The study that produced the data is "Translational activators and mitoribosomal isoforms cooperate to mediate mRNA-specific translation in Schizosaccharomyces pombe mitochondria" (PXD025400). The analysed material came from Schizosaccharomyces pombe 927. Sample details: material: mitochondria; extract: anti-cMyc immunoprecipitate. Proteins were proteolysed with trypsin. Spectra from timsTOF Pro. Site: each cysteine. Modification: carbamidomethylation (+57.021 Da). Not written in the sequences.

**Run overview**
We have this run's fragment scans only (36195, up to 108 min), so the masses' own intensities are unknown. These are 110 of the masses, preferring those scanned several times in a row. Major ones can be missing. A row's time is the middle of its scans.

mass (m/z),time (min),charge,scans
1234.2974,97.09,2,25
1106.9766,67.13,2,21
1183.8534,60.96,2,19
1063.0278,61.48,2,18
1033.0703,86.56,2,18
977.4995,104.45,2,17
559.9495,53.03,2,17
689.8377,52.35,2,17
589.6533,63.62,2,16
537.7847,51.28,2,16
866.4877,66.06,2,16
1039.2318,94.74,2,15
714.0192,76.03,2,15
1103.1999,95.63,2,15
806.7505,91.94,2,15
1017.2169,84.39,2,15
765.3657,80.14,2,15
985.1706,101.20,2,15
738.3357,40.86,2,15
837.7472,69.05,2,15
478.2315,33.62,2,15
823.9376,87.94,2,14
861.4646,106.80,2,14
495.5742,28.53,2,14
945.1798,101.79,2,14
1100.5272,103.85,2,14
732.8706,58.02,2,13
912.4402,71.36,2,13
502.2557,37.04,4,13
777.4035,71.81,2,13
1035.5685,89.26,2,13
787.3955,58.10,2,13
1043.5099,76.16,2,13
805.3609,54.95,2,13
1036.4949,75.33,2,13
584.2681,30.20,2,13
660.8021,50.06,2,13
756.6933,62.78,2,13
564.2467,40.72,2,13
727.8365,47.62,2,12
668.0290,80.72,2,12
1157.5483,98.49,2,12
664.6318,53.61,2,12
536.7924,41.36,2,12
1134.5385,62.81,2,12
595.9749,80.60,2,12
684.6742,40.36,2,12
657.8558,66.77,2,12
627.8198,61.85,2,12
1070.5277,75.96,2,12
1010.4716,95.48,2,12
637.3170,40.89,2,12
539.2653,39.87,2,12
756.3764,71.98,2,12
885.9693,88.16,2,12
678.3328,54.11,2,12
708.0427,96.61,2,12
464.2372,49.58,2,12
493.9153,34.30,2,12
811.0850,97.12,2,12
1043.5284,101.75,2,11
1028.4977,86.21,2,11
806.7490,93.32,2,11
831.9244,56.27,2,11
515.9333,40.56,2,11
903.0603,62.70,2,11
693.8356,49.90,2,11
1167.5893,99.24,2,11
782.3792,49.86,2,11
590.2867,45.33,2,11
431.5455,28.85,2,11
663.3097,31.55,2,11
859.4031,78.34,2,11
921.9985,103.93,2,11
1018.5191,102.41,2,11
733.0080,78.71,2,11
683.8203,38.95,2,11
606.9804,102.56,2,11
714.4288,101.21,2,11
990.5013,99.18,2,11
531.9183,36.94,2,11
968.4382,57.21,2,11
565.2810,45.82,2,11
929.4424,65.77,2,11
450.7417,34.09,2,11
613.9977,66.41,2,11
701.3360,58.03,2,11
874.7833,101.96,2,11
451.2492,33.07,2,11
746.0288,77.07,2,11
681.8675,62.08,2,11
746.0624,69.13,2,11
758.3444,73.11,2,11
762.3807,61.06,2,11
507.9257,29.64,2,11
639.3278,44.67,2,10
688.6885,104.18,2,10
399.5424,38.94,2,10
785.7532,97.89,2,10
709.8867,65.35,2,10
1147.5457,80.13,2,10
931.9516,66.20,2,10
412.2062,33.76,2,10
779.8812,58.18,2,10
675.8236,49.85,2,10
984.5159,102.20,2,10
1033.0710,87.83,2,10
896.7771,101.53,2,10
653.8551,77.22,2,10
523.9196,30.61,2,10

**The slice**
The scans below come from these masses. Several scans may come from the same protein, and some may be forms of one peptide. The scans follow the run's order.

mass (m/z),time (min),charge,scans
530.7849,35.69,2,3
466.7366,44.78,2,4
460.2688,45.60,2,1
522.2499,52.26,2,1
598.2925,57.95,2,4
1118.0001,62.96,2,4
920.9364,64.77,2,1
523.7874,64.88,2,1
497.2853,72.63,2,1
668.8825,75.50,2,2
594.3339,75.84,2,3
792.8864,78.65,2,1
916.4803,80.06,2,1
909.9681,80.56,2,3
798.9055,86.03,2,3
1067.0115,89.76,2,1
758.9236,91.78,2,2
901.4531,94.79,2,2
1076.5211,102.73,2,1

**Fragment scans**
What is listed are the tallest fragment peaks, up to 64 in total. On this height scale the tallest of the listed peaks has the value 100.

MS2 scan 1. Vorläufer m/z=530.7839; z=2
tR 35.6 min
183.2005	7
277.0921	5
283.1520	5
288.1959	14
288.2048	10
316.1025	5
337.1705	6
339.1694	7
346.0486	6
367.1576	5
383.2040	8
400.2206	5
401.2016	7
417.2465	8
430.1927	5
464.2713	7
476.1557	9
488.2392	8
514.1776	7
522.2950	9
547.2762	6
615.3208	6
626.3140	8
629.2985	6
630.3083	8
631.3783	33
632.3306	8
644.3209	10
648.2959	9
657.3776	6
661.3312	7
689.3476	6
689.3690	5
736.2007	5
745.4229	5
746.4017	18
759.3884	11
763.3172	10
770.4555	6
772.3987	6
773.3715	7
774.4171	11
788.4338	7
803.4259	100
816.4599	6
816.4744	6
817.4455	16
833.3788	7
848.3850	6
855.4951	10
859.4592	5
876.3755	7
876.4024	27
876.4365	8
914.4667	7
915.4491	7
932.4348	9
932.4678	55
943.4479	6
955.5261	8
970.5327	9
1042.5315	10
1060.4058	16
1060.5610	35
Sequences that fit:
#1 KEGDTIELR (0.99)
Ions assigned: 288.2048 (y2) | 400.2206 (y3-NH3) | 417.2465 (y3) | 430.1927 (b4) | 626.3140 (b6-H2O) | 631.3783 (y5) | 644.3209 (b6) | 746.4017 (y6) | 773.3715 (b7) | 803.4259 (y7) | 914.4667 (y8-H2O) | 915.4491 (y8-NH3) | 932.4678 (y8) | 1060.5610 (parent)

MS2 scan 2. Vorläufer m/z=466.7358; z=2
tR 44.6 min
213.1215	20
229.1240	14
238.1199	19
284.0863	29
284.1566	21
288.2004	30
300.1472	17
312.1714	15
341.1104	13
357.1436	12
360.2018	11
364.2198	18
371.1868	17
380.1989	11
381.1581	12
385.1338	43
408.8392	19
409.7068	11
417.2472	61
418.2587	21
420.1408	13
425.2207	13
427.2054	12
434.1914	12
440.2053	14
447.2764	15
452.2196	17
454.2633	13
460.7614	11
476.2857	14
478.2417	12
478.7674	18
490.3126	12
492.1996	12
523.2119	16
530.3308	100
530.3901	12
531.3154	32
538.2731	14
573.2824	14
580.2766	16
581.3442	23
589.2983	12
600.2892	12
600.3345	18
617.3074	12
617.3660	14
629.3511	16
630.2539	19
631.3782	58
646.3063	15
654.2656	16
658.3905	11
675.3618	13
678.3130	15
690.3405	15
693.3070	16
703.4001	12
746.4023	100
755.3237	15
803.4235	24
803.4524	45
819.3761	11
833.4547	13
Against scan 1, this peptide measures about 128.10 Da lighter. Recurring here: scan 1's y2, y3, y5, y6 and y7.
Sequences that fit:
#1 EGDTIELR (0.99)
Ions assigned: 284.0863 (b3-H2O) | 288.2004 (y2) | 385.1338 (b4-H2O) | 417.2472 (y3) | 530.3308 (y4) | 631.3782 (y5) | 746.4023 (y6) | 803.4235 (y7)

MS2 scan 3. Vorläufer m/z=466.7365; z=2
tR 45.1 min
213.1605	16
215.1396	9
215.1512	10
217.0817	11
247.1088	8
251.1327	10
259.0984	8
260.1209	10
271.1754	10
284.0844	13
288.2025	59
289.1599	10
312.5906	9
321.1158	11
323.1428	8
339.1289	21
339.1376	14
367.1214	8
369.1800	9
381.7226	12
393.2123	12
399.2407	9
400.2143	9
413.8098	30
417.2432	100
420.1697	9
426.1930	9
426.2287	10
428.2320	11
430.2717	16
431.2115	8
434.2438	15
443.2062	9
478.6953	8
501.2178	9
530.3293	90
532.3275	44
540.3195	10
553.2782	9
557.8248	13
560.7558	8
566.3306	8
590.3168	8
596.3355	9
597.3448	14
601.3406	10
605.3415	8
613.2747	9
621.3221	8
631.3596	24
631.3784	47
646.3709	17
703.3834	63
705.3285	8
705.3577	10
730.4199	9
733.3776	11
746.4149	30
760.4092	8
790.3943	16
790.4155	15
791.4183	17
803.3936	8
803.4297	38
The same precursor as scan 2. Shared peaks include that scan's y2, y3, y4, y5, y6 and y7.
Sequences that fit:
#1 EGDTIELR (0.99)
Ions assigned: 271.1754 (y2-NH3) | 284.0844 (b3-H2O) | 288.2025 (y2) | 393.2123 (y7-H2O(2+)) | 399.2407 (y3-H2O) | 400.2143 (y3-NH3) | 417.2432 (y3) | 530.3293 (y4) | 631.3784 (y5) | 746.4149 (y6) | 803.4297 (y7)

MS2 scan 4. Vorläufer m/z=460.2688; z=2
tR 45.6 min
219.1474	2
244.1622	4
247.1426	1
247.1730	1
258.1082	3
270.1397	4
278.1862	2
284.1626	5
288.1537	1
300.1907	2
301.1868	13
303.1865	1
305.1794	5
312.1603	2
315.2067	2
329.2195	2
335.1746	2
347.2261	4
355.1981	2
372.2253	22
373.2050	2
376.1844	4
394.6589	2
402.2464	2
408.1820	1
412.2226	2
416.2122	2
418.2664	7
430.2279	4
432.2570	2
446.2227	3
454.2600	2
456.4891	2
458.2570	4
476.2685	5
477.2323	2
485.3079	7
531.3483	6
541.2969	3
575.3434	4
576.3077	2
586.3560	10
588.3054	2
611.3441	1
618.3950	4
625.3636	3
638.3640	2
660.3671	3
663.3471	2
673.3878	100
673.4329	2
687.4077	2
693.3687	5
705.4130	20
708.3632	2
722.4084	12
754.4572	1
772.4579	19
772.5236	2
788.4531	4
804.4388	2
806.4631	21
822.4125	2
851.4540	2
Sequences that fit:
#1 FVSTIAGPK (0.99)
Ions assigned: 219.1474 (a2) | 244.1622 (y2) | 247.1426 (b2) | 284.1626 (y3-NH3) | 288.1537 (internal VST) | 301.1868 (y3) | 355.1981 (y4-NH3) | 372.2253 (y4) | 373.2050 (internal STIA) | 485.3079 (y5) | 586.3560 (y6) | 673.3878 (y7) | 772.4579 (y8)
Looks chimeric with: LTSSIISAK, charge 2, m/z 460.28; its peaks: 305.1794 (y3) | 418.2664 (y4) | 531.3483 (y5) | 705.4130 (y7) | 806.4631 (y8)

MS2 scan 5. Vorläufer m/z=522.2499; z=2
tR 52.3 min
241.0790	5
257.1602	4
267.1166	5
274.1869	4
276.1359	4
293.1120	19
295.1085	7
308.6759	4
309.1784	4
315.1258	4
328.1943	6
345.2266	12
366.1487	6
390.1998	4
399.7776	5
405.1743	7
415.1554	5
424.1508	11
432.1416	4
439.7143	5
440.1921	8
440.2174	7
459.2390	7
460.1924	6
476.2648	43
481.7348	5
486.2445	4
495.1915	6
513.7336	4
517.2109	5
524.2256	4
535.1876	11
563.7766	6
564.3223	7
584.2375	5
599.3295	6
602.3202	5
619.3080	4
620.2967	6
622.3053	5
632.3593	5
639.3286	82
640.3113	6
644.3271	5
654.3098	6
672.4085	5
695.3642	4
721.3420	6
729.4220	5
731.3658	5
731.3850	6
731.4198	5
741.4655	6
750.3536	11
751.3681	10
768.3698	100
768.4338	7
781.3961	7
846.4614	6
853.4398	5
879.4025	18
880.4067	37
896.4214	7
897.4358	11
Sequences that fit:
#1 FQEYMAVR (0.99)
Ions assigned: 257.1602 (y2-NH3) | 267.1166 (internal YM-CO) | 274.1869 (y2) | 276.1359 (b2) | 293.1120 (internal EY) | 295.1085 (internal YM) | 328.1943 (y3-NH3) | 345.2266 (y3) | 366.1487 (internal YMA) | 405.1743 (b3) | 424.1508 (internal EYM) | 439.7143 (y7-H2O(2+)) | 459.2390 (y4-NH3) | 476.2648 (y4) | 495.1915 (internal EYMA) | 513.7336 (parent-NH3(2+)) | 622.3053 (y5-NH3) | 639.3286 (y5) | 750.3536 (y6-H2O) | 768.3698 (y6) | 879.4025 (y7-NH3) | 896.4214 (y7)

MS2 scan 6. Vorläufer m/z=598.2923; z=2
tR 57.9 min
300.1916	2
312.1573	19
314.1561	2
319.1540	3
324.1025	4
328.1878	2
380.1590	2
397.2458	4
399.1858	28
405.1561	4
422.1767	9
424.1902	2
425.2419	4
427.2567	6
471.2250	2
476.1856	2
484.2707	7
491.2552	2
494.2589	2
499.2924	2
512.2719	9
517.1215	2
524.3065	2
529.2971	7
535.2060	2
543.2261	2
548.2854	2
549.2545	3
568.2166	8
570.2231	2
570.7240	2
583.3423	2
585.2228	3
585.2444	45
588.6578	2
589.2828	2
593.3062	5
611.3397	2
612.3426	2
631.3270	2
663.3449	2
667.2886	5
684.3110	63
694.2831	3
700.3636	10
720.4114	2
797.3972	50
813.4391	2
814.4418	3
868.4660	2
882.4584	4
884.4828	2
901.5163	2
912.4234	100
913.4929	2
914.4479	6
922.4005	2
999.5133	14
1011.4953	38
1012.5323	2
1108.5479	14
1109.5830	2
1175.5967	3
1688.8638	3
Sequences that fit:
#1 SPVDIVYCSR (0.99)
Ions assigned: 312.1573 (internal PVD) | 324.1025 (internal YC) | 328.1878 (internal VDI) | 399.1858 (b4) | 405.1561 (y3-NH3) | 422.1767 (y3) | 425.2419 (internal PVDI) | 427.2567 (internal VDIV) | 494.2589 (b5-H2O) | 512.2719 (b5) | 524.3065 (internal PVDIV) | 568.2166 (y4-NH3) | 583.3423 (a6) | 585.2444 (y4) | 589.2828 (parent-H2O(2+)) | 611.3397 (b6) | 667.2886 (y5-NH3) | 684.3110 (y5) | 797.3972 (y6) | 912.4234 (y7) | 1011.4953 (y8) | 1108.5479 (y9)

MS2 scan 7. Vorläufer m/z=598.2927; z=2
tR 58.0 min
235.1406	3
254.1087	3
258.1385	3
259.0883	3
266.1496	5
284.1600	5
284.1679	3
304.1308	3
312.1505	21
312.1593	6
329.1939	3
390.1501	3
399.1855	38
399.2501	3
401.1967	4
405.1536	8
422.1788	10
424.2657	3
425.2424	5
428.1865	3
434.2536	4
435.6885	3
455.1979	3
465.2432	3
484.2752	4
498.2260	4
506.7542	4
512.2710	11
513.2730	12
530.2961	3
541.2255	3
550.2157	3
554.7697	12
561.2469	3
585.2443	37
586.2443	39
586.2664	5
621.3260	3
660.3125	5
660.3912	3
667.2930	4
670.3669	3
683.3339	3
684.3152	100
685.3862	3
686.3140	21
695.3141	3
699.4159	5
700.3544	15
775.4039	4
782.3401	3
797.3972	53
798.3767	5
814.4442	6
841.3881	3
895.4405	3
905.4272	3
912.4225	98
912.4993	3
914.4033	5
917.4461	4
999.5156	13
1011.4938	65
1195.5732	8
The same precursor as scan 6 and at about the same time. Shared peaks include scan 6's b4, b5, y3, y4, y5, y6, y7 and y8.
Sequences that fit:
#1 SPVDIVYCSR (0.99)
Ions assigned: 266.1496 (b3-H2O) | 284.1600 (b3) | 399.1855 (b4) | 405.1536 (y3-NH3) | 422.1788 (y3) | 425.2424 (internal PVDI) | 484.2752 (a5) | 512.2710 (b5) | 554.7697 (y9(2+)) | 585.2443 (y4) | 667.2930 (y5-NH3) | 684.3152 (y5) | 797.3972 (y6) | 912.4225 (y7) | 1011.4938 (y8) | 1195.5732 (parent)

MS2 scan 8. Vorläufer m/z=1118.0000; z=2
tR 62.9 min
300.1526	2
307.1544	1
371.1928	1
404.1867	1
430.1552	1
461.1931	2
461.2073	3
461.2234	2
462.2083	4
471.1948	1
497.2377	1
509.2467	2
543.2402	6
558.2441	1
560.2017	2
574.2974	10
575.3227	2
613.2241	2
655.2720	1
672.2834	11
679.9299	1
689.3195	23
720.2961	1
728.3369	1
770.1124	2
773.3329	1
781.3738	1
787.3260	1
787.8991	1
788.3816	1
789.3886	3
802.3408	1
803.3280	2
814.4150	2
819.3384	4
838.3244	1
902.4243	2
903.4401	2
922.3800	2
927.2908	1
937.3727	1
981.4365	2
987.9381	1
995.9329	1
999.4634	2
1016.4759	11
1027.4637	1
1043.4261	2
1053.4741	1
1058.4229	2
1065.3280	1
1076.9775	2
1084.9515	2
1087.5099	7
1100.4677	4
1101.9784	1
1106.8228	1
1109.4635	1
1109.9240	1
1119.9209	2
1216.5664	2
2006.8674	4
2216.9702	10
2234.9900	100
Sequences that fit:
#1 IDAENEFSNQANNVDLGNDR (0.99)
Ions assigned: 300.1526 (b3) | 404.1867 (y3) | 430.1552 (internal DAEN) | 461.2073 (y4) | 543.2402 (b5) | 574.2974 (y5) | 672.2834 (b6) | 689.3195 (y6) | 788.3816 (y7) | 802.3408 (b7-NH3) | 819.3384 (b7) | 902.4243 (y8) | 999.4634 (y9-NH3) | 1016.4759 (y9) | 1087.5099 (y10) | 1109.4635 (parent-NH3(2+)) | 2006.8674 (y18) | 2234.9900 (parent)

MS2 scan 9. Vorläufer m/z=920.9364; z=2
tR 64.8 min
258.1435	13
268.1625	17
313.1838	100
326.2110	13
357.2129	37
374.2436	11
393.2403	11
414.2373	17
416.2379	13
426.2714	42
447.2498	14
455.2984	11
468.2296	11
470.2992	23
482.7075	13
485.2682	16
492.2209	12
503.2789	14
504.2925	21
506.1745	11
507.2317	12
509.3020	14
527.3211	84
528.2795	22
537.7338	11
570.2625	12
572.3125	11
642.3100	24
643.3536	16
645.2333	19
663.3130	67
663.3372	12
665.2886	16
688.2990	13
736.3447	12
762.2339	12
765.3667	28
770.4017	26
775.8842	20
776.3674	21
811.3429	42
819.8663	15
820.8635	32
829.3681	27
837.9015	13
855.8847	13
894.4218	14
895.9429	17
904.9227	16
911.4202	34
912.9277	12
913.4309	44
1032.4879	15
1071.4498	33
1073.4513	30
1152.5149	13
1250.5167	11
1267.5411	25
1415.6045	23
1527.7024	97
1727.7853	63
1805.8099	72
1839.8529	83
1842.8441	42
Sequences that fit:
#1 IAQLTNECFTCENLK (0.99)
Ions assigned: 313.1838 (b3) | 357.2129 (y3-NH3) | 374.2436 (y3) | 414.2373 (internal AQLT) | 426.2714 (b4) | 485.2682 (y4-H2O) | 503.2789 (y4) | 509.3020 (b5-H2O) | 527.3211 (b5) | 663.3130 (y5) | 770.4017 (b7) | 819.8663 (y13-H2O(2+)) | 855.8847 (y14-NH3(2+)) | 911.4202 (y7) | 1071.4498 (y8) | 1415.6045 (y11) | 1727.7853 (y14)

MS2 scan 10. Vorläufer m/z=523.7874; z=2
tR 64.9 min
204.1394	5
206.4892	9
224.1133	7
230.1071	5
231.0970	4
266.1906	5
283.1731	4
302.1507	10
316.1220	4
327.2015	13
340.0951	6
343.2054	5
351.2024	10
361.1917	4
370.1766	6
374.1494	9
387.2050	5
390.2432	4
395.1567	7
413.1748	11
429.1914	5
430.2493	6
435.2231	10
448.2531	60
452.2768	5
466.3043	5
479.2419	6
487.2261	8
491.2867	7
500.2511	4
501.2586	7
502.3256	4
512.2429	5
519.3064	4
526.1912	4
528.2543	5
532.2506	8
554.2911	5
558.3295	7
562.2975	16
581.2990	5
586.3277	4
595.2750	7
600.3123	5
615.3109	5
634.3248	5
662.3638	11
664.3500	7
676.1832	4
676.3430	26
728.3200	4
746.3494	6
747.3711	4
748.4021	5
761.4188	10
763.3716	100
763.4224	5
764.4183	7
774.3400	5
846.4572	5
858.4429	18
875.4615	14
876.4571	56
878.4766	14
Sequences that fit:
#1 GLLSNNPFGK (0.99)
Ions assigned: 302.1507 (internal PFG) | 316.1220 (internal SNN) | 351.2024 (y3) | 413.1748 (internal SNNP) | 448.2531 (y4) | 562.2975 (y5) | 581.2990 (b6-H2O) | 676.3430 (y6) | 746.3494 (y7-NH3) | 763.3716 (y7) | 858.4429 (y8-H2O) | 876.4571 (y8)

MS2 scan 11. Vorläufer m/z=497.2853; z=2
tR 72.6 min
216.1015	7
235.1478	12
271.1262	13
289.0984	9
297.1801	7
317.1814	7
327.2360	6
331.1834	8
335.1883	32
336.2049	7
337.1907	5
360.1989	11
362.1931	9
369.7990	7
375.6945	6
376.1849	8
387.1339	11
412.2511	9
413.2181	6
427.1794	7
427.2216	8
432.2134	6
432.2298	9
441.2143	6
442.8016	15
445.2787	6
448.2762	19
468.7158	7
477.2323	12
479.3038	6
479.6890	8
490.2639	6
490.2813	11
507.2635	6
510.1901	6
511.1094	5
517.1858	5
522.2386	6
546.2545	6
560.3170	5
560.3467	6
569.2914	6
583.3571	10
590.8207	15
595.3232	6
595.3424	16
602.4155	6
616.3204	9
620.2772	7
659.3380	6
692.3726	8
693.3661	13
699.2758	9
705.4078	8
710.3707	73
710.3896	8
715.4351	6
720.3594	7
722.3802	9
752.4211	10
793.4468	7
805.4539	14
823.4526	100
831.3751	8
Sequences that fit:
#1 AVIDFLTSK (0.99)
Ions assigned: 317.1814 (y3-H2O) | 335.1883 (y3) | 376.1849 (internal IDF) | 448.2762 (y4) | 477.2323 (internal DFLT) | 595.3424 (y5) | 710.3707 (y6) | 805.4539 (y7-H2O) | 823.4526 (y7)

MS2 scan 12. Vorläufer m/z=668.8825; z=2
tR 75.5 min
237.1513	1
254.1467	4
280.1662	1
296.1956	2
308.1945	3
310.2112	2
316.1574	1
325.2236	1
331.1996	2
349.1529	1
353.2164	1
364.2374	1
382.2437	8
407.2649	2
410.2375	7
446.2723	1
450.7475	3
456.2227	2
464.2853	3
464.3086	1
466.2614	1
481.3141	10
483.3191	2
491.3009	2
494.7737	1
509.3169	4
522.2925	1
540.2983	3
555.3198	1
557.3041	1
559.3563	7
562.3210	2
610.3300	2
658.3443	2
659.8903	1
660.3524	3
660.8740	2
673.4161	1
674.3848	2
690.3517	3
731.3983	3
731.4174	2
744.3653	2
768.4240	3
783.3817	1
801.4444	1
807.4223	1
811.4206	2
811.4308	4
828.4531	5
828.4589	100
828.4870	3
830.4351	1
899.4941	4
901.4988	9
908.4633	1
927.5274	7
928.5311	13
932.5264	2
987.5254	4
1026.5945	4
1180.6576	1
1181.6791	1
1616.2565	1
Sequences that fit:
#1 GVGPVVPGDILSAR (0.99)
Ions assigned: 296.1956 (internal PVV) | 316.1574 (y3-NH3) | 353.2164 (internal VGPV) | 382.2437 (a5) | 410.2375 (b5) | 446.2723 (y4) | 491.3009 (b6-H2O) | 559.3563 (y5) | 562.3210 (y11(2+)) | 674.3848 (y6) | 731.3983 (y7) | 811.4308 (y8-NH3) | 828.4589 (y8) | 927.5274 (y9) | 1026.5945 (y10) | 1180.6576 (y12)

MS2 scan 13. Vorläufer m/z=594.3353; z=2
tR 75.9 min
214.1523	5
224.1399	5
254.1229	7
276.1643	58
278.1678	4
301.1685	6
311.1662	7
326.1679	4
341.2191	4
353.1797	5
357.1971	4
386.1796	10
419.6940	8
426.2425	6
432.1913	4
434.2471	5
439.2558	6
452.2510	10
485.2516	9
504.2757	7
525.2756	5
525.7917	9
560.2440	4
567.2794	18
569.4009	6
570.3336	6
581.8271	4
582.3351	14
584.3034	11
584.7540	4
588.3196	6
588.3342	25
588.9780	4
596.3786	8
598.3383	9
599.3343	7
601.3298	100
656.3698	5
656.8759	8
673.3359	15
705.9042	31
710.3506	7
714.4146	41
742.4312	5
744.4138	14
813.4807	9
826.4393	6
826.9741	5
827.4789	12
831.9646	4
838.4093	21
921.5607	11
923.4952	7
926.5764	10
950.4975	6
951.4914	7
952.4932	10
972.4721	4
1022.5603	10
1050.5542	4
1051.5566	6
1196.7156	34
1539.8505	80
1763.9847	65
Sequences that fit: none found

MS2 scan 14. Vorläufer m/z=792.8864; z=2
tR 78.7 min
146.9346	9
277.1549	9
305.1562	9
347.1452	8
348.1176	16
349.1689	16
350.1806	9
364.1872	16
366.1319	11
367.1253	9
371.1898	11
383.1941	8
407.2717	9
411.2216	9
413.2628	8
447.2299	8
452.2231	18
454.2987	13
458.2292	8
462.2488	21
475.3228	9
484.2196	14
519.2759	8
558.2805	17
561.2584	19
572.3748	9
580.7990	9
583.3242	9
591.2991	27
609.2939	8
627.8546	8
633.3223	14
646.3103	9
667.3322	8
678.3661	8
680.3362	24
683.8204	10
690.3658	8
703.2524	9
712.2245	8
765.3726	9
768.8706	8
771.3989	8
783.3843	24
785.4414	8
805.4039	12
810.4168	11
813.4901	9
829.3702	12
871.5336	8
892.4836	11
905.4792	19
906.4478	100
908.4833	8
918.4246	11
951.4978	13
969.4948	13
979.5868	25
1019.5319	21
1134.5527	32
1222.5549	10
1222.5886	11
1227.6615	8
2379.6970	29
Sequences that fit:
#1 SIYSDLTDVELSDK (0.99)
Ions assigned: 348.1176 (internal YSD-H2O) | 349.1689 (y3) | 364.1872 (b3) | 366.1319 (internal YSD) | 462.2488 (y4) | 591.2991 (y5) | 683.8204 (y12-H2O(2+)) | 690.3658 (y6) | 805.4039 (y7) | 906.4478 (y8) | 1019.5319 (y9) | 1134.5527 (y10)

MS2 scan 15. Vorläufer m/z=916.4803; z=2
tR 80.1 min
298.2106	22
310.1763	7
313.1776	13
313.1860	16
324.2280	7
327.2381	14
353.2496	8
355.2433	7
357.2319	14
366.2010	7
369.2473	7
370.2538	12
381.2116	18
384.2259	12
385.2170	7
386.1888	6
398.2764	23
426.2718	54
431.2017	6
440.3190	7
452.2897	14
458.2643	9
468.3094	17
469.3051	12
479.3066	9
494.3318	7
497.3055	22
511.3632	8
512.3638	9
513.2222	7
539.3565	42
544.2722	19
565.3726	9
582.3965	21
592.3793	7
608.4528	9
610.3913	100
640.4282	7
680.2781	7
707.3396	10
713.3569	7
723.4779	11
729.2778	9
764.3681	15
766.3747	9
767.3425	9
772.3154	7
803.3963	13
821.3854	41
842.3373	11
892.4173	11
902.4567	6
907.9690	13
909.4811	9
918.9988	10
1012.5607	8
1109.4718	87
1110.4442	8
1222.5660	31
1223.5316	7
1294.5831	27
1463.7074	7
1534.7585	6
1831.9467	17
Sequences that fit:
#1 ILAAGLAIGCAGGYYAYK (0.99)
Ions assigned: 298.2106 (b3) | 310.1763 (y2) | 313.1860 (internal LAAG) | 369.2473 (b4) | 381.2116 (y3) | 398.2764 (a5) | 426.2718 (b5) | 511.3632 (a6) | 539.3565 (b6) | 544.2722 (y4) | 582.3965 (a7) | 592.3793 (b7-H2O) | 610.3913 (b7) | 707.3396 (y5) | 723.4779 (b8) | 764.3681 (y6) | 803.3963 (y16(2+)) | 821.3854 (y7) | 892.4173 (y8) | 907.9690 (parent-NH3(2+)) | 1109.4718 (y10) | 1222.5660 (y11) | 1463.7074 (y14) | 1534.7585 (y15) | 1831.9467 (parent)

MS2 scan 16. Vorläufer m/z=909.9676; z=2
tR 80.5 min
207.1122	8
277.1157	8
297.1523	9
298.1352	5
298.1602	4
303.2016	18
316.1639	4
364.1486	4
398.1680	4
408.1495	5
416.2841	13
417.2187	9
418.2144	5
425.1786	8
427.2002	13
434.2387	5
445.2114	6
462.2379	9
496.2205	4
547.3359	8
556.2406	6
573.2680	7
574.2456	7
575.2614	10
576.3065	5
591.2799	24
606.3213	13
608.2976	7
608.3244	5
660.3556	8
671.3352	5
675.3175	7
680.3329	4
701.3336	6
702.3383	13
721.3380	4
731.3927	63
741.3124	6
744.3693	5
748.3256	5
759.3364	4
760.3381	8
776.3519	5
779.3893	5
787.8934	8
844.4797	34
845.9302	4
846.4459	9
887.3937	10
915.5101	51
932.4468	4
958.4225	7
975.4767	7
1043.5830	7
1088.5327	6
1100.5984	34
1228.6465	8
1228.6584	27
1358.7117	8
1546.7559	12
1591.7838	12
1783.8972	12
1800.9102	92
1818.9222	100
Sequences that fit:
#1 QVSFEQGQALADELGVK (0.99)
Ions assigned: 277.1157 (internal FE) | 297.1523 (b3-H2O) | 298.1352 (b3-NH3) | 303.2016 (y3) | 364.1486 (internal SFE) | 416.2841 (y4) | 434.2387 (a4) | 445.2114 (b4-NH3) | 462.2379 (b4) | 573.2680 (b5-H2O) | 574.2456 (b5-NH3) | 591.2799 (b5) | 606.3213 (y12-NH3(2+)) | 660.3556 (y6) | 701.3336 (b6-H2O) | 731.3927 (y7) | 744.3693 (y14-NH3(2+)) | 759.3364 (b7-NH3) | 776.3519 (b7) | 787.8934 (y15-NH3(2+)) | 844.4797 (y8) | 845.9302 (y16(2+)) | 887.3937 (b8-NH3) | 915.5101 (y9) | 958.4225 (b9-NH3) | 1043.5830 (y10) | 1088.5327 (b10) | 1100.5984 (y11) | 1228.6584 (y12) | 1591.7838 (y15) | 1818.9222 (parent)

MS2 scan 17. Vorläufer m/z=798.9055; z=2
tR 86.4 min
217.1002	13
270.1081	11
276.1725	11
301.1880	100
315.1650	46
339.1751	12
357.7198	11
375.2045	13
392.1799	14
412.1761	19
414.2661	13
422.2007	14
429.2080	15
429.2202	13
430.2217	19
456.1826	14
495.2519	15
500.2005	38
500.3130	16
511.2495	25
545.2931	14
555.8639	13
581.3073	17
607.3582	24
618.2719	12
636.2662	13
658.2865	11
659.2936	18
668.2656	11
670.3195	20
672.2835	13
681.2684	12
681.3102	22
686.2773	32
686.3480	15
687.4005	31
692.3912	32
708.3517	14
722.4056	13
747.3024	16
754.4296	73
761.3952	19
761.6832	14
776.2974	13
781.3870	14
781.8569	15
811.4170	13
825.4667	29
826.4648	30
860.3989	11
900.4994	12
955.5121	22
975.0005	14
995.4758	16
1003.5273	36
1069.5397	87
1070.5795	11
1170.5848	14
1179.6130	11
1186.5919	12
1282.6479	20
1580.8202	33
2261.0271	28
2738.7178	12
Sequences that fit:
#1 TNVNVDEAFFTLAR (0.90)
Ions assigned: 315.1650 (b3) | 429.2080 (b4) | 511.2495 (b5-NH3) | 607.3582 (y5) | 754.4296 (y6) | 825.4667 (y7) | 826.4648 (y7 M+1) | 1069.5397 (y9) | 1282.6479 (y11)

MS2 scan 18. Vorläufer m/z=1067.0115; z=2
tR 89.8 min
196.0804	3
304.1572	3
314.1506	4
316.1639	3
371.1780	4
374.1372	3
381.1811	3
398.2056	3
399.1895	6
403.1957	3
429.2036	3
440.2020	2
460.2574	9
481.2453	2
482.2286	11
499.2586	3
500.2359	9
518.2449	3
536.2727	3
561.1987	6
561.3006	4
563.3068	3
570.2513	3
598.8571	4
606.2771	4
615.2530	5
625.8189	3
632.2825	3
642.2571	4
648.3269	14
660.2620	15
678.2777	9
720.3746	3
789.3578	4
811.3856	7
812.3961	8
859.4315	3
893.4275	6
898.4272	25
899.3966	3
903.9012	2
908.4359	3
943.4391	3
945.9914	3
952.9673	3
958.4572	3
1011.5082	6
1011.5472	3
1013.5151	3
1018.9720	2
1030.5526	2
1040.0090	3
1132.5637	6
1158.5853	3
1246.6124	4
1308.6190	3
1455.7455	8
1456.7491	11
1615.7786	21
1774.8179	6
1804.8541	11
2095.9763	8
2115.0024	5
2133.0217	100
Sequences that fit:
#1 ETVSTCPLSFLSYSTGVER (0.99)
Ions assigned: 304.1572 (y2) | 399.1895 (b4-H2O) | 460.2574 (y4) | 500.2359 (b5-H2O) | 518.2449 (b5) | 561.3006 (y5) | 648.3269 (y6) | 660.2620 (b6-H2O) | 678.2777 (b6) | 811.3856 (y7) | 893.4275 (y16-H2O(2+)) | 898.4272 (y8) | 943.4391 (y17-NH3(2+)) | 1011.5082 (y9) | 1158.5853 (y10) | 1455.7455 (y13) | 1456.7491 (y13 M+1) | 1615.7786 (y14) | 2133.0217 (parent)

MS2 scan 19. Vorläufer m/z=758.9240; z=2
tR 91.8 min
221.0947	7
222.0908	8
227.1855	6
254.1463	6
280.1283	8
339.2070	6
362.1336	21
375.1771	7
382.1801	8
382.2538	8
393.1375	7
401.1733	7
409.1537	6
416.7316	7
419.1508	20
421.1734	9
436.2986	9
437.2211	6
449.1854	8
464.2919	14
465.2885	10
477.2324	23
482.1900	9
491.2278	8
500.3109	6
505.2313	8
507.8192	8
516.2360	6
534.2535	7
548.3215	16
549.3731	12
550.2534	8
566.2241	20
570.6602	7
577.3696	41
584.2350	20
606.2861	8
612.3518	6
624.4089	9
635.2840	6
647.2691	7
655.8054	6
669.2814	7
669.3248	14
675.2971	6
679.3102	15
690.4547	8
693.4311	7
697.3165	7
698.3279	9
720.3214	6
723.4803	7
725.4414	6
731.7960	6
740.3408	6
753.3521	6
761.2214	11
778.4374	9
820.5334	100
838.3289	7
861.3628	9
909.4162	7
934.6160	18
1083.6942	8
Sequences that fit:
#1 GYDTFLPVGPIIPK (0.90)
Ions assigned: 221.0947 (b2) | 419.1508 (b4-H2O) | 464.2919 (internal PVGPI) | 477.2324 (internal DTFL) | 566.2241 (b5-H2O) | 577.3696 (internal PVGPII) | 584.2350 (b5) | 624.4089 (y6) | 669.3248 (a6) | 679.3102 (b6-H2O) | 697.3165 (b6) | 723.4803 (y7) | 820.5334 (y8)

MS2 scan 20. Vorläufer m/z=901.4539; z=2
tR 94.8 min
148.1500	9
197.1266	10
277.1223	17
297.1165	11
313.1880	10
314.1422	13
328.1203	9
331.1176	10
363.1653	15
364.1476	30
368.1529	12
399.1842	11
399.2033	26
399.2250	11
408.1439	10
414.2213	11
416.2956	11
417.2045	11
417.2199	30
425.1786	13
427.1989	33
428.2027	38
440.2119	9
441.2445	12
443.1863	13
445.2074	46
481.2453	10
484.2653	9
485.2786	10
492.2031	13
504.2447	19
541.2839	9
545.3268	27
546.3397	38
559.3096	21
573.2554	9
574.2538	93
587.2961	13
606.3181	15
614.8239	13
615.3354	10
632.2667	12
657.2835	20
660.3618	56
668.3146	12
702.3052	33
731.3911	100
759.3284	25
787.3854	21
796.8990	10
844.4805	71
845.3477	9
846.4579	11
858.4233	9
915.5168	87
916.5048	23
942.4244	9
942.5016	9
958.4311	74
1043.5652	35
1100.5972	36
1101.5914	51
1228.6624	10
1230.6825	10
Compared with scan 16, the neutral mass is about 17.03 Da lighter. Shared peaks include scan 16's y6, y7, y8, y9, y10, y11 and y12. Moved by the same mass: scan 16's b4 to 445.2074, b5 to 574.2538, b7 to 759.3284.
Sequences that fit:
#1 (-17.03)-QVSFEQGQALADELGVK (0.99)
Ions assigned: 313.1880 (internal QAL) | 364.1476 (internal SFE) | 399.2250 (internal ELGV) | 414.2213 (y8-NH3(2+)) | 427.1989 (b4-H2O) | 443.1863 (internal EQGQ) | 445.2074 (b4) | 545.3268 (y5) | 574.2538 (b5) | 606.3181 (y12-NH3(2+)) | 614.8239 (y12(2+)) | 660.3618 (y6) | 702.3052 (b6) | 731.3911 (y7) | 759.3284 (b7) | 787.3854 (y15-H2O(2+)) | 844.4805 (y8) | 915.5168 (y9) | 958.4311 (b9) | 1043.5652 (y10) | 1100.5972 (y11) | 1228.6624 (y12)

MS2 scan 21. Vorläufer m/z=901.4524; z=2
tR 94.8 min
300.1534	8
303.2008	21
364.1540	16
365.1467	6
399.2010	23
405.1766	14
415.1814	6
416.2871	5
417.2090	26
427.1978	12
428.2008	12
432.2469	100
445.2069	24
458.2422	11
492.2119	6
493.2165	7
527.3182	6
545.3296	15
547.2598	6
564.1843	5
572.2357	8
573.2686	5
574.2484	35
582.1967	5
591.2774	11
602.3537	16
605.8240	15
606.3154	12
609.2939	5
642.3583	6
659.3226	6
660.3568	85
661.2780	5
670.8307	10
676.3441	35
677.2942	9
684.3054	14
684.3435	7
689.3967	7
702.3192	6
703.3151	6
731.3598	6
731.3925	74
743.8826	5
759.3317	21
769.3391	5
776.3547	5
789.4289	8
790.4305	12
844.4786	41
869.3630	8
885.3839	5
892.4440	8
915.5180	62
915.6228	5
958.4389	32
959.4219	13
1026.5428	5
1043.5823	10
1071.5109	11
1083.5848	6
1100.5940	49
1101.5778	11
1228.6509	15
Same precursor as scan 20 and at about the same time. The peaks in common include that scan's y5, y6, y7, y8, y9, y10, y11 and y12.
Sequences that fit:
#1 (-17.03)-QVSFEQGQALADELGVK (0.99)
Ions assigned: 300.1534 (internal LAD) | 303.2008 (y3) | 405.1766 (internal FEQ) | 415.1814 (internal DELG) | 416.2871 (y4) | 427.1978 (b4-H2O) | 445.2069 (b4) | 492.2119 (internal SFEQ) | 527.3182 (y5-H2O) | 545.3296 (y5) | 574.2484 (b5) | 605.8240 (y12-H2O(2+)) | 606.3154 (y12-NH3(2+)) | 660.3568 (y6) | 670.8307 (y13-NH3(2+)) | 684.3054 (b6-H2O) | 702.3192 (b6) | 731.3925 (y7) | 743.8826 (y14-H2O(2+)) | 759.3317 (b7) | 844.4786 (y8) | 892.4440 (parent-H2O(2+)) | 915.5180 (y9) | 958.4389 (b9) | 1026.5428 (y10-NH3) | 1043.5823 (y10) | 1071.5109 (b10) | 1100.5940 (y11) | 1228.6509 (y12)

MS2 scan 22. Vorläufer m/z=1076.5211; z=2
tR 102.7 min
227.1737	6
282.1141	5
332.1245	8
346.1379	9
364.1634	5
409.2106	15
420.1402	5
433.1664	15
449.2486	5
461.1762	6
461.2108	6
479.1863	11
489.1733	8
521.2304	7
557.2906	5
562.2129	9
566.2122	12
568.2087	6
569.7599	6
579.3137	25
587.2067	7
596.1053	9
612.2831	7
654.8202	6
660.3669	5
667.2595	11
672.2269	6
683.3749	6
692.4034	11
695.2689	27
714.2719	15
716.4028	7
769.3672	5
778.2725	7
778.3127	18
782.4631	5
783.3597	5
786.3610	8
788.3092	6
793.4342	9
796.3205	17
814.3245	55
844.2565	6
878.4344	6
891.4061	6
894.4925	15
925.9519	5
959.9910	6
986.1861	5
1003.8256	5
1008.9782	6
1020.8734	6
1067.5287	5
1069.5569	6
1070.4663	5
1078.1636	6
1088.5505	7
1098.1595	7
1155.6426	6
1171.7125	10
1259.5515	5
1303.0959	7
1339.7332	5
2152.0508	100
Sequences that fit:
#1 FSEDSFTPSFITTIGIDFK (0.90)
Ions assigned: 346.1379 (b3-H2O) | 409.2106 (y3) | 479.1863 (b4) | 566.2122 (b5) | 579.3137 (y5) | 692.4034 (y6) | 695.2689 (b6-H2O) | 793.4342 (y7) | 796.3205 (b7-H2O) | 814.3245 (b7) | 894.4925 (y8) | 1067.5287 (parent-H2O(2+)) | 2152.0508 (parent)

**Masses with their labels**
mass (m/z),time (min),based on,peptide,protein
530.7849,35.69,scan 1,KEGDTIELR,SPAC17H9.12c
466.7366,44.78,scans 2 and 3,EGDTIELR,SPAC17H9.12c
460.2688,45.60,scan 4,FVSTIAGPK,SPAC17H9.12c
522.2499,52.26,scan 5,FQEYMAVR,SPBC1E8.03c
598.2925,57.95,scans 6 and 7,SPVDIVYCSR,SPAC17H9.12c
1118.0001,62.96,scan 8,IDAENEFSNQANNVDLGNDR,ypt2
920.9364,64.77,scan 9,IAQLTNECFTCENLK,cms1
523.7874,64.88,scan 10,GLLSNNPFGK,SPAC17H9.12c
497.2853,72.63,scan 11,AVIDFLTSK,cms1
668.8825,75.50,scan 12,GVGPVVPGDILSAR,oaa1
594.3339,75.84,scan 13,unknown,-
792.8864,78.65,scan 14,SIYSDLTDVELSDK,cms1
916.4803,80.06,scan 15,ILAAGLAIGCAGGYYAYK,SPAC17H9.12c
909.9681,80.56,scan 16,QVSFEQGQALADELGVK,ypt2
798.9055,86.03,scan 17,TNVNVDEAFFTLAR,ypt2
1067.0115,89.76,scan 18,ETVSTCPLSFLSYSTGVER,SPBC1E8.03c
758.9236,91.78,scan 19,GYDTFLPVGPIIPK,oaa1
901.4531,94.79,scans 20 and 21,(-17.03)-QVSFEQGQALADELGVK,ypt2
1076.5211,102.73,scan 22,FSEDSFTPSFITTIGIDFK,ypt2

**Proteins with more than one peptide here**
- Scans 1, 2, 3, 4, 6, 7, 10 and 15: 6 peptides of Uncharacterized FAD-binding protein C17H9.12c (SPAC17H9.12c, O13809). These scans cover residues 12-29, 123-131, 168-177, 233-241 and 253-262 of its 266 residues.
- Scans 5 and 18: 2 peptides of Uncharacterized protein SPBC1E8.03c (SPBC1E8.03c, O42968). These scans cover residues 150-168 and 412-419 of its 550 residues.
- Scans 8, 16, 17, 20, 21 and 22: 4 peptides of GTP-binding protein ypt2 (ypt2, P17609). These scans cover residues 29-47, 131-147, 155-168 and 175-194 of its 200 residues.
- Scans 9, 11 and 14: 3 peptides of Protein cms1 (cms1, O94465). These scans cover residues 98-111, 214-228 and 253-261 of its 277 residues.
- Scans 12 and 19: 2 peptides of Oxaloacetate tautomerase oaa1, mitochondrial (oaa1, Q9P7L4). These scans cover residues 115-128 and 186-199 of its 221 residues.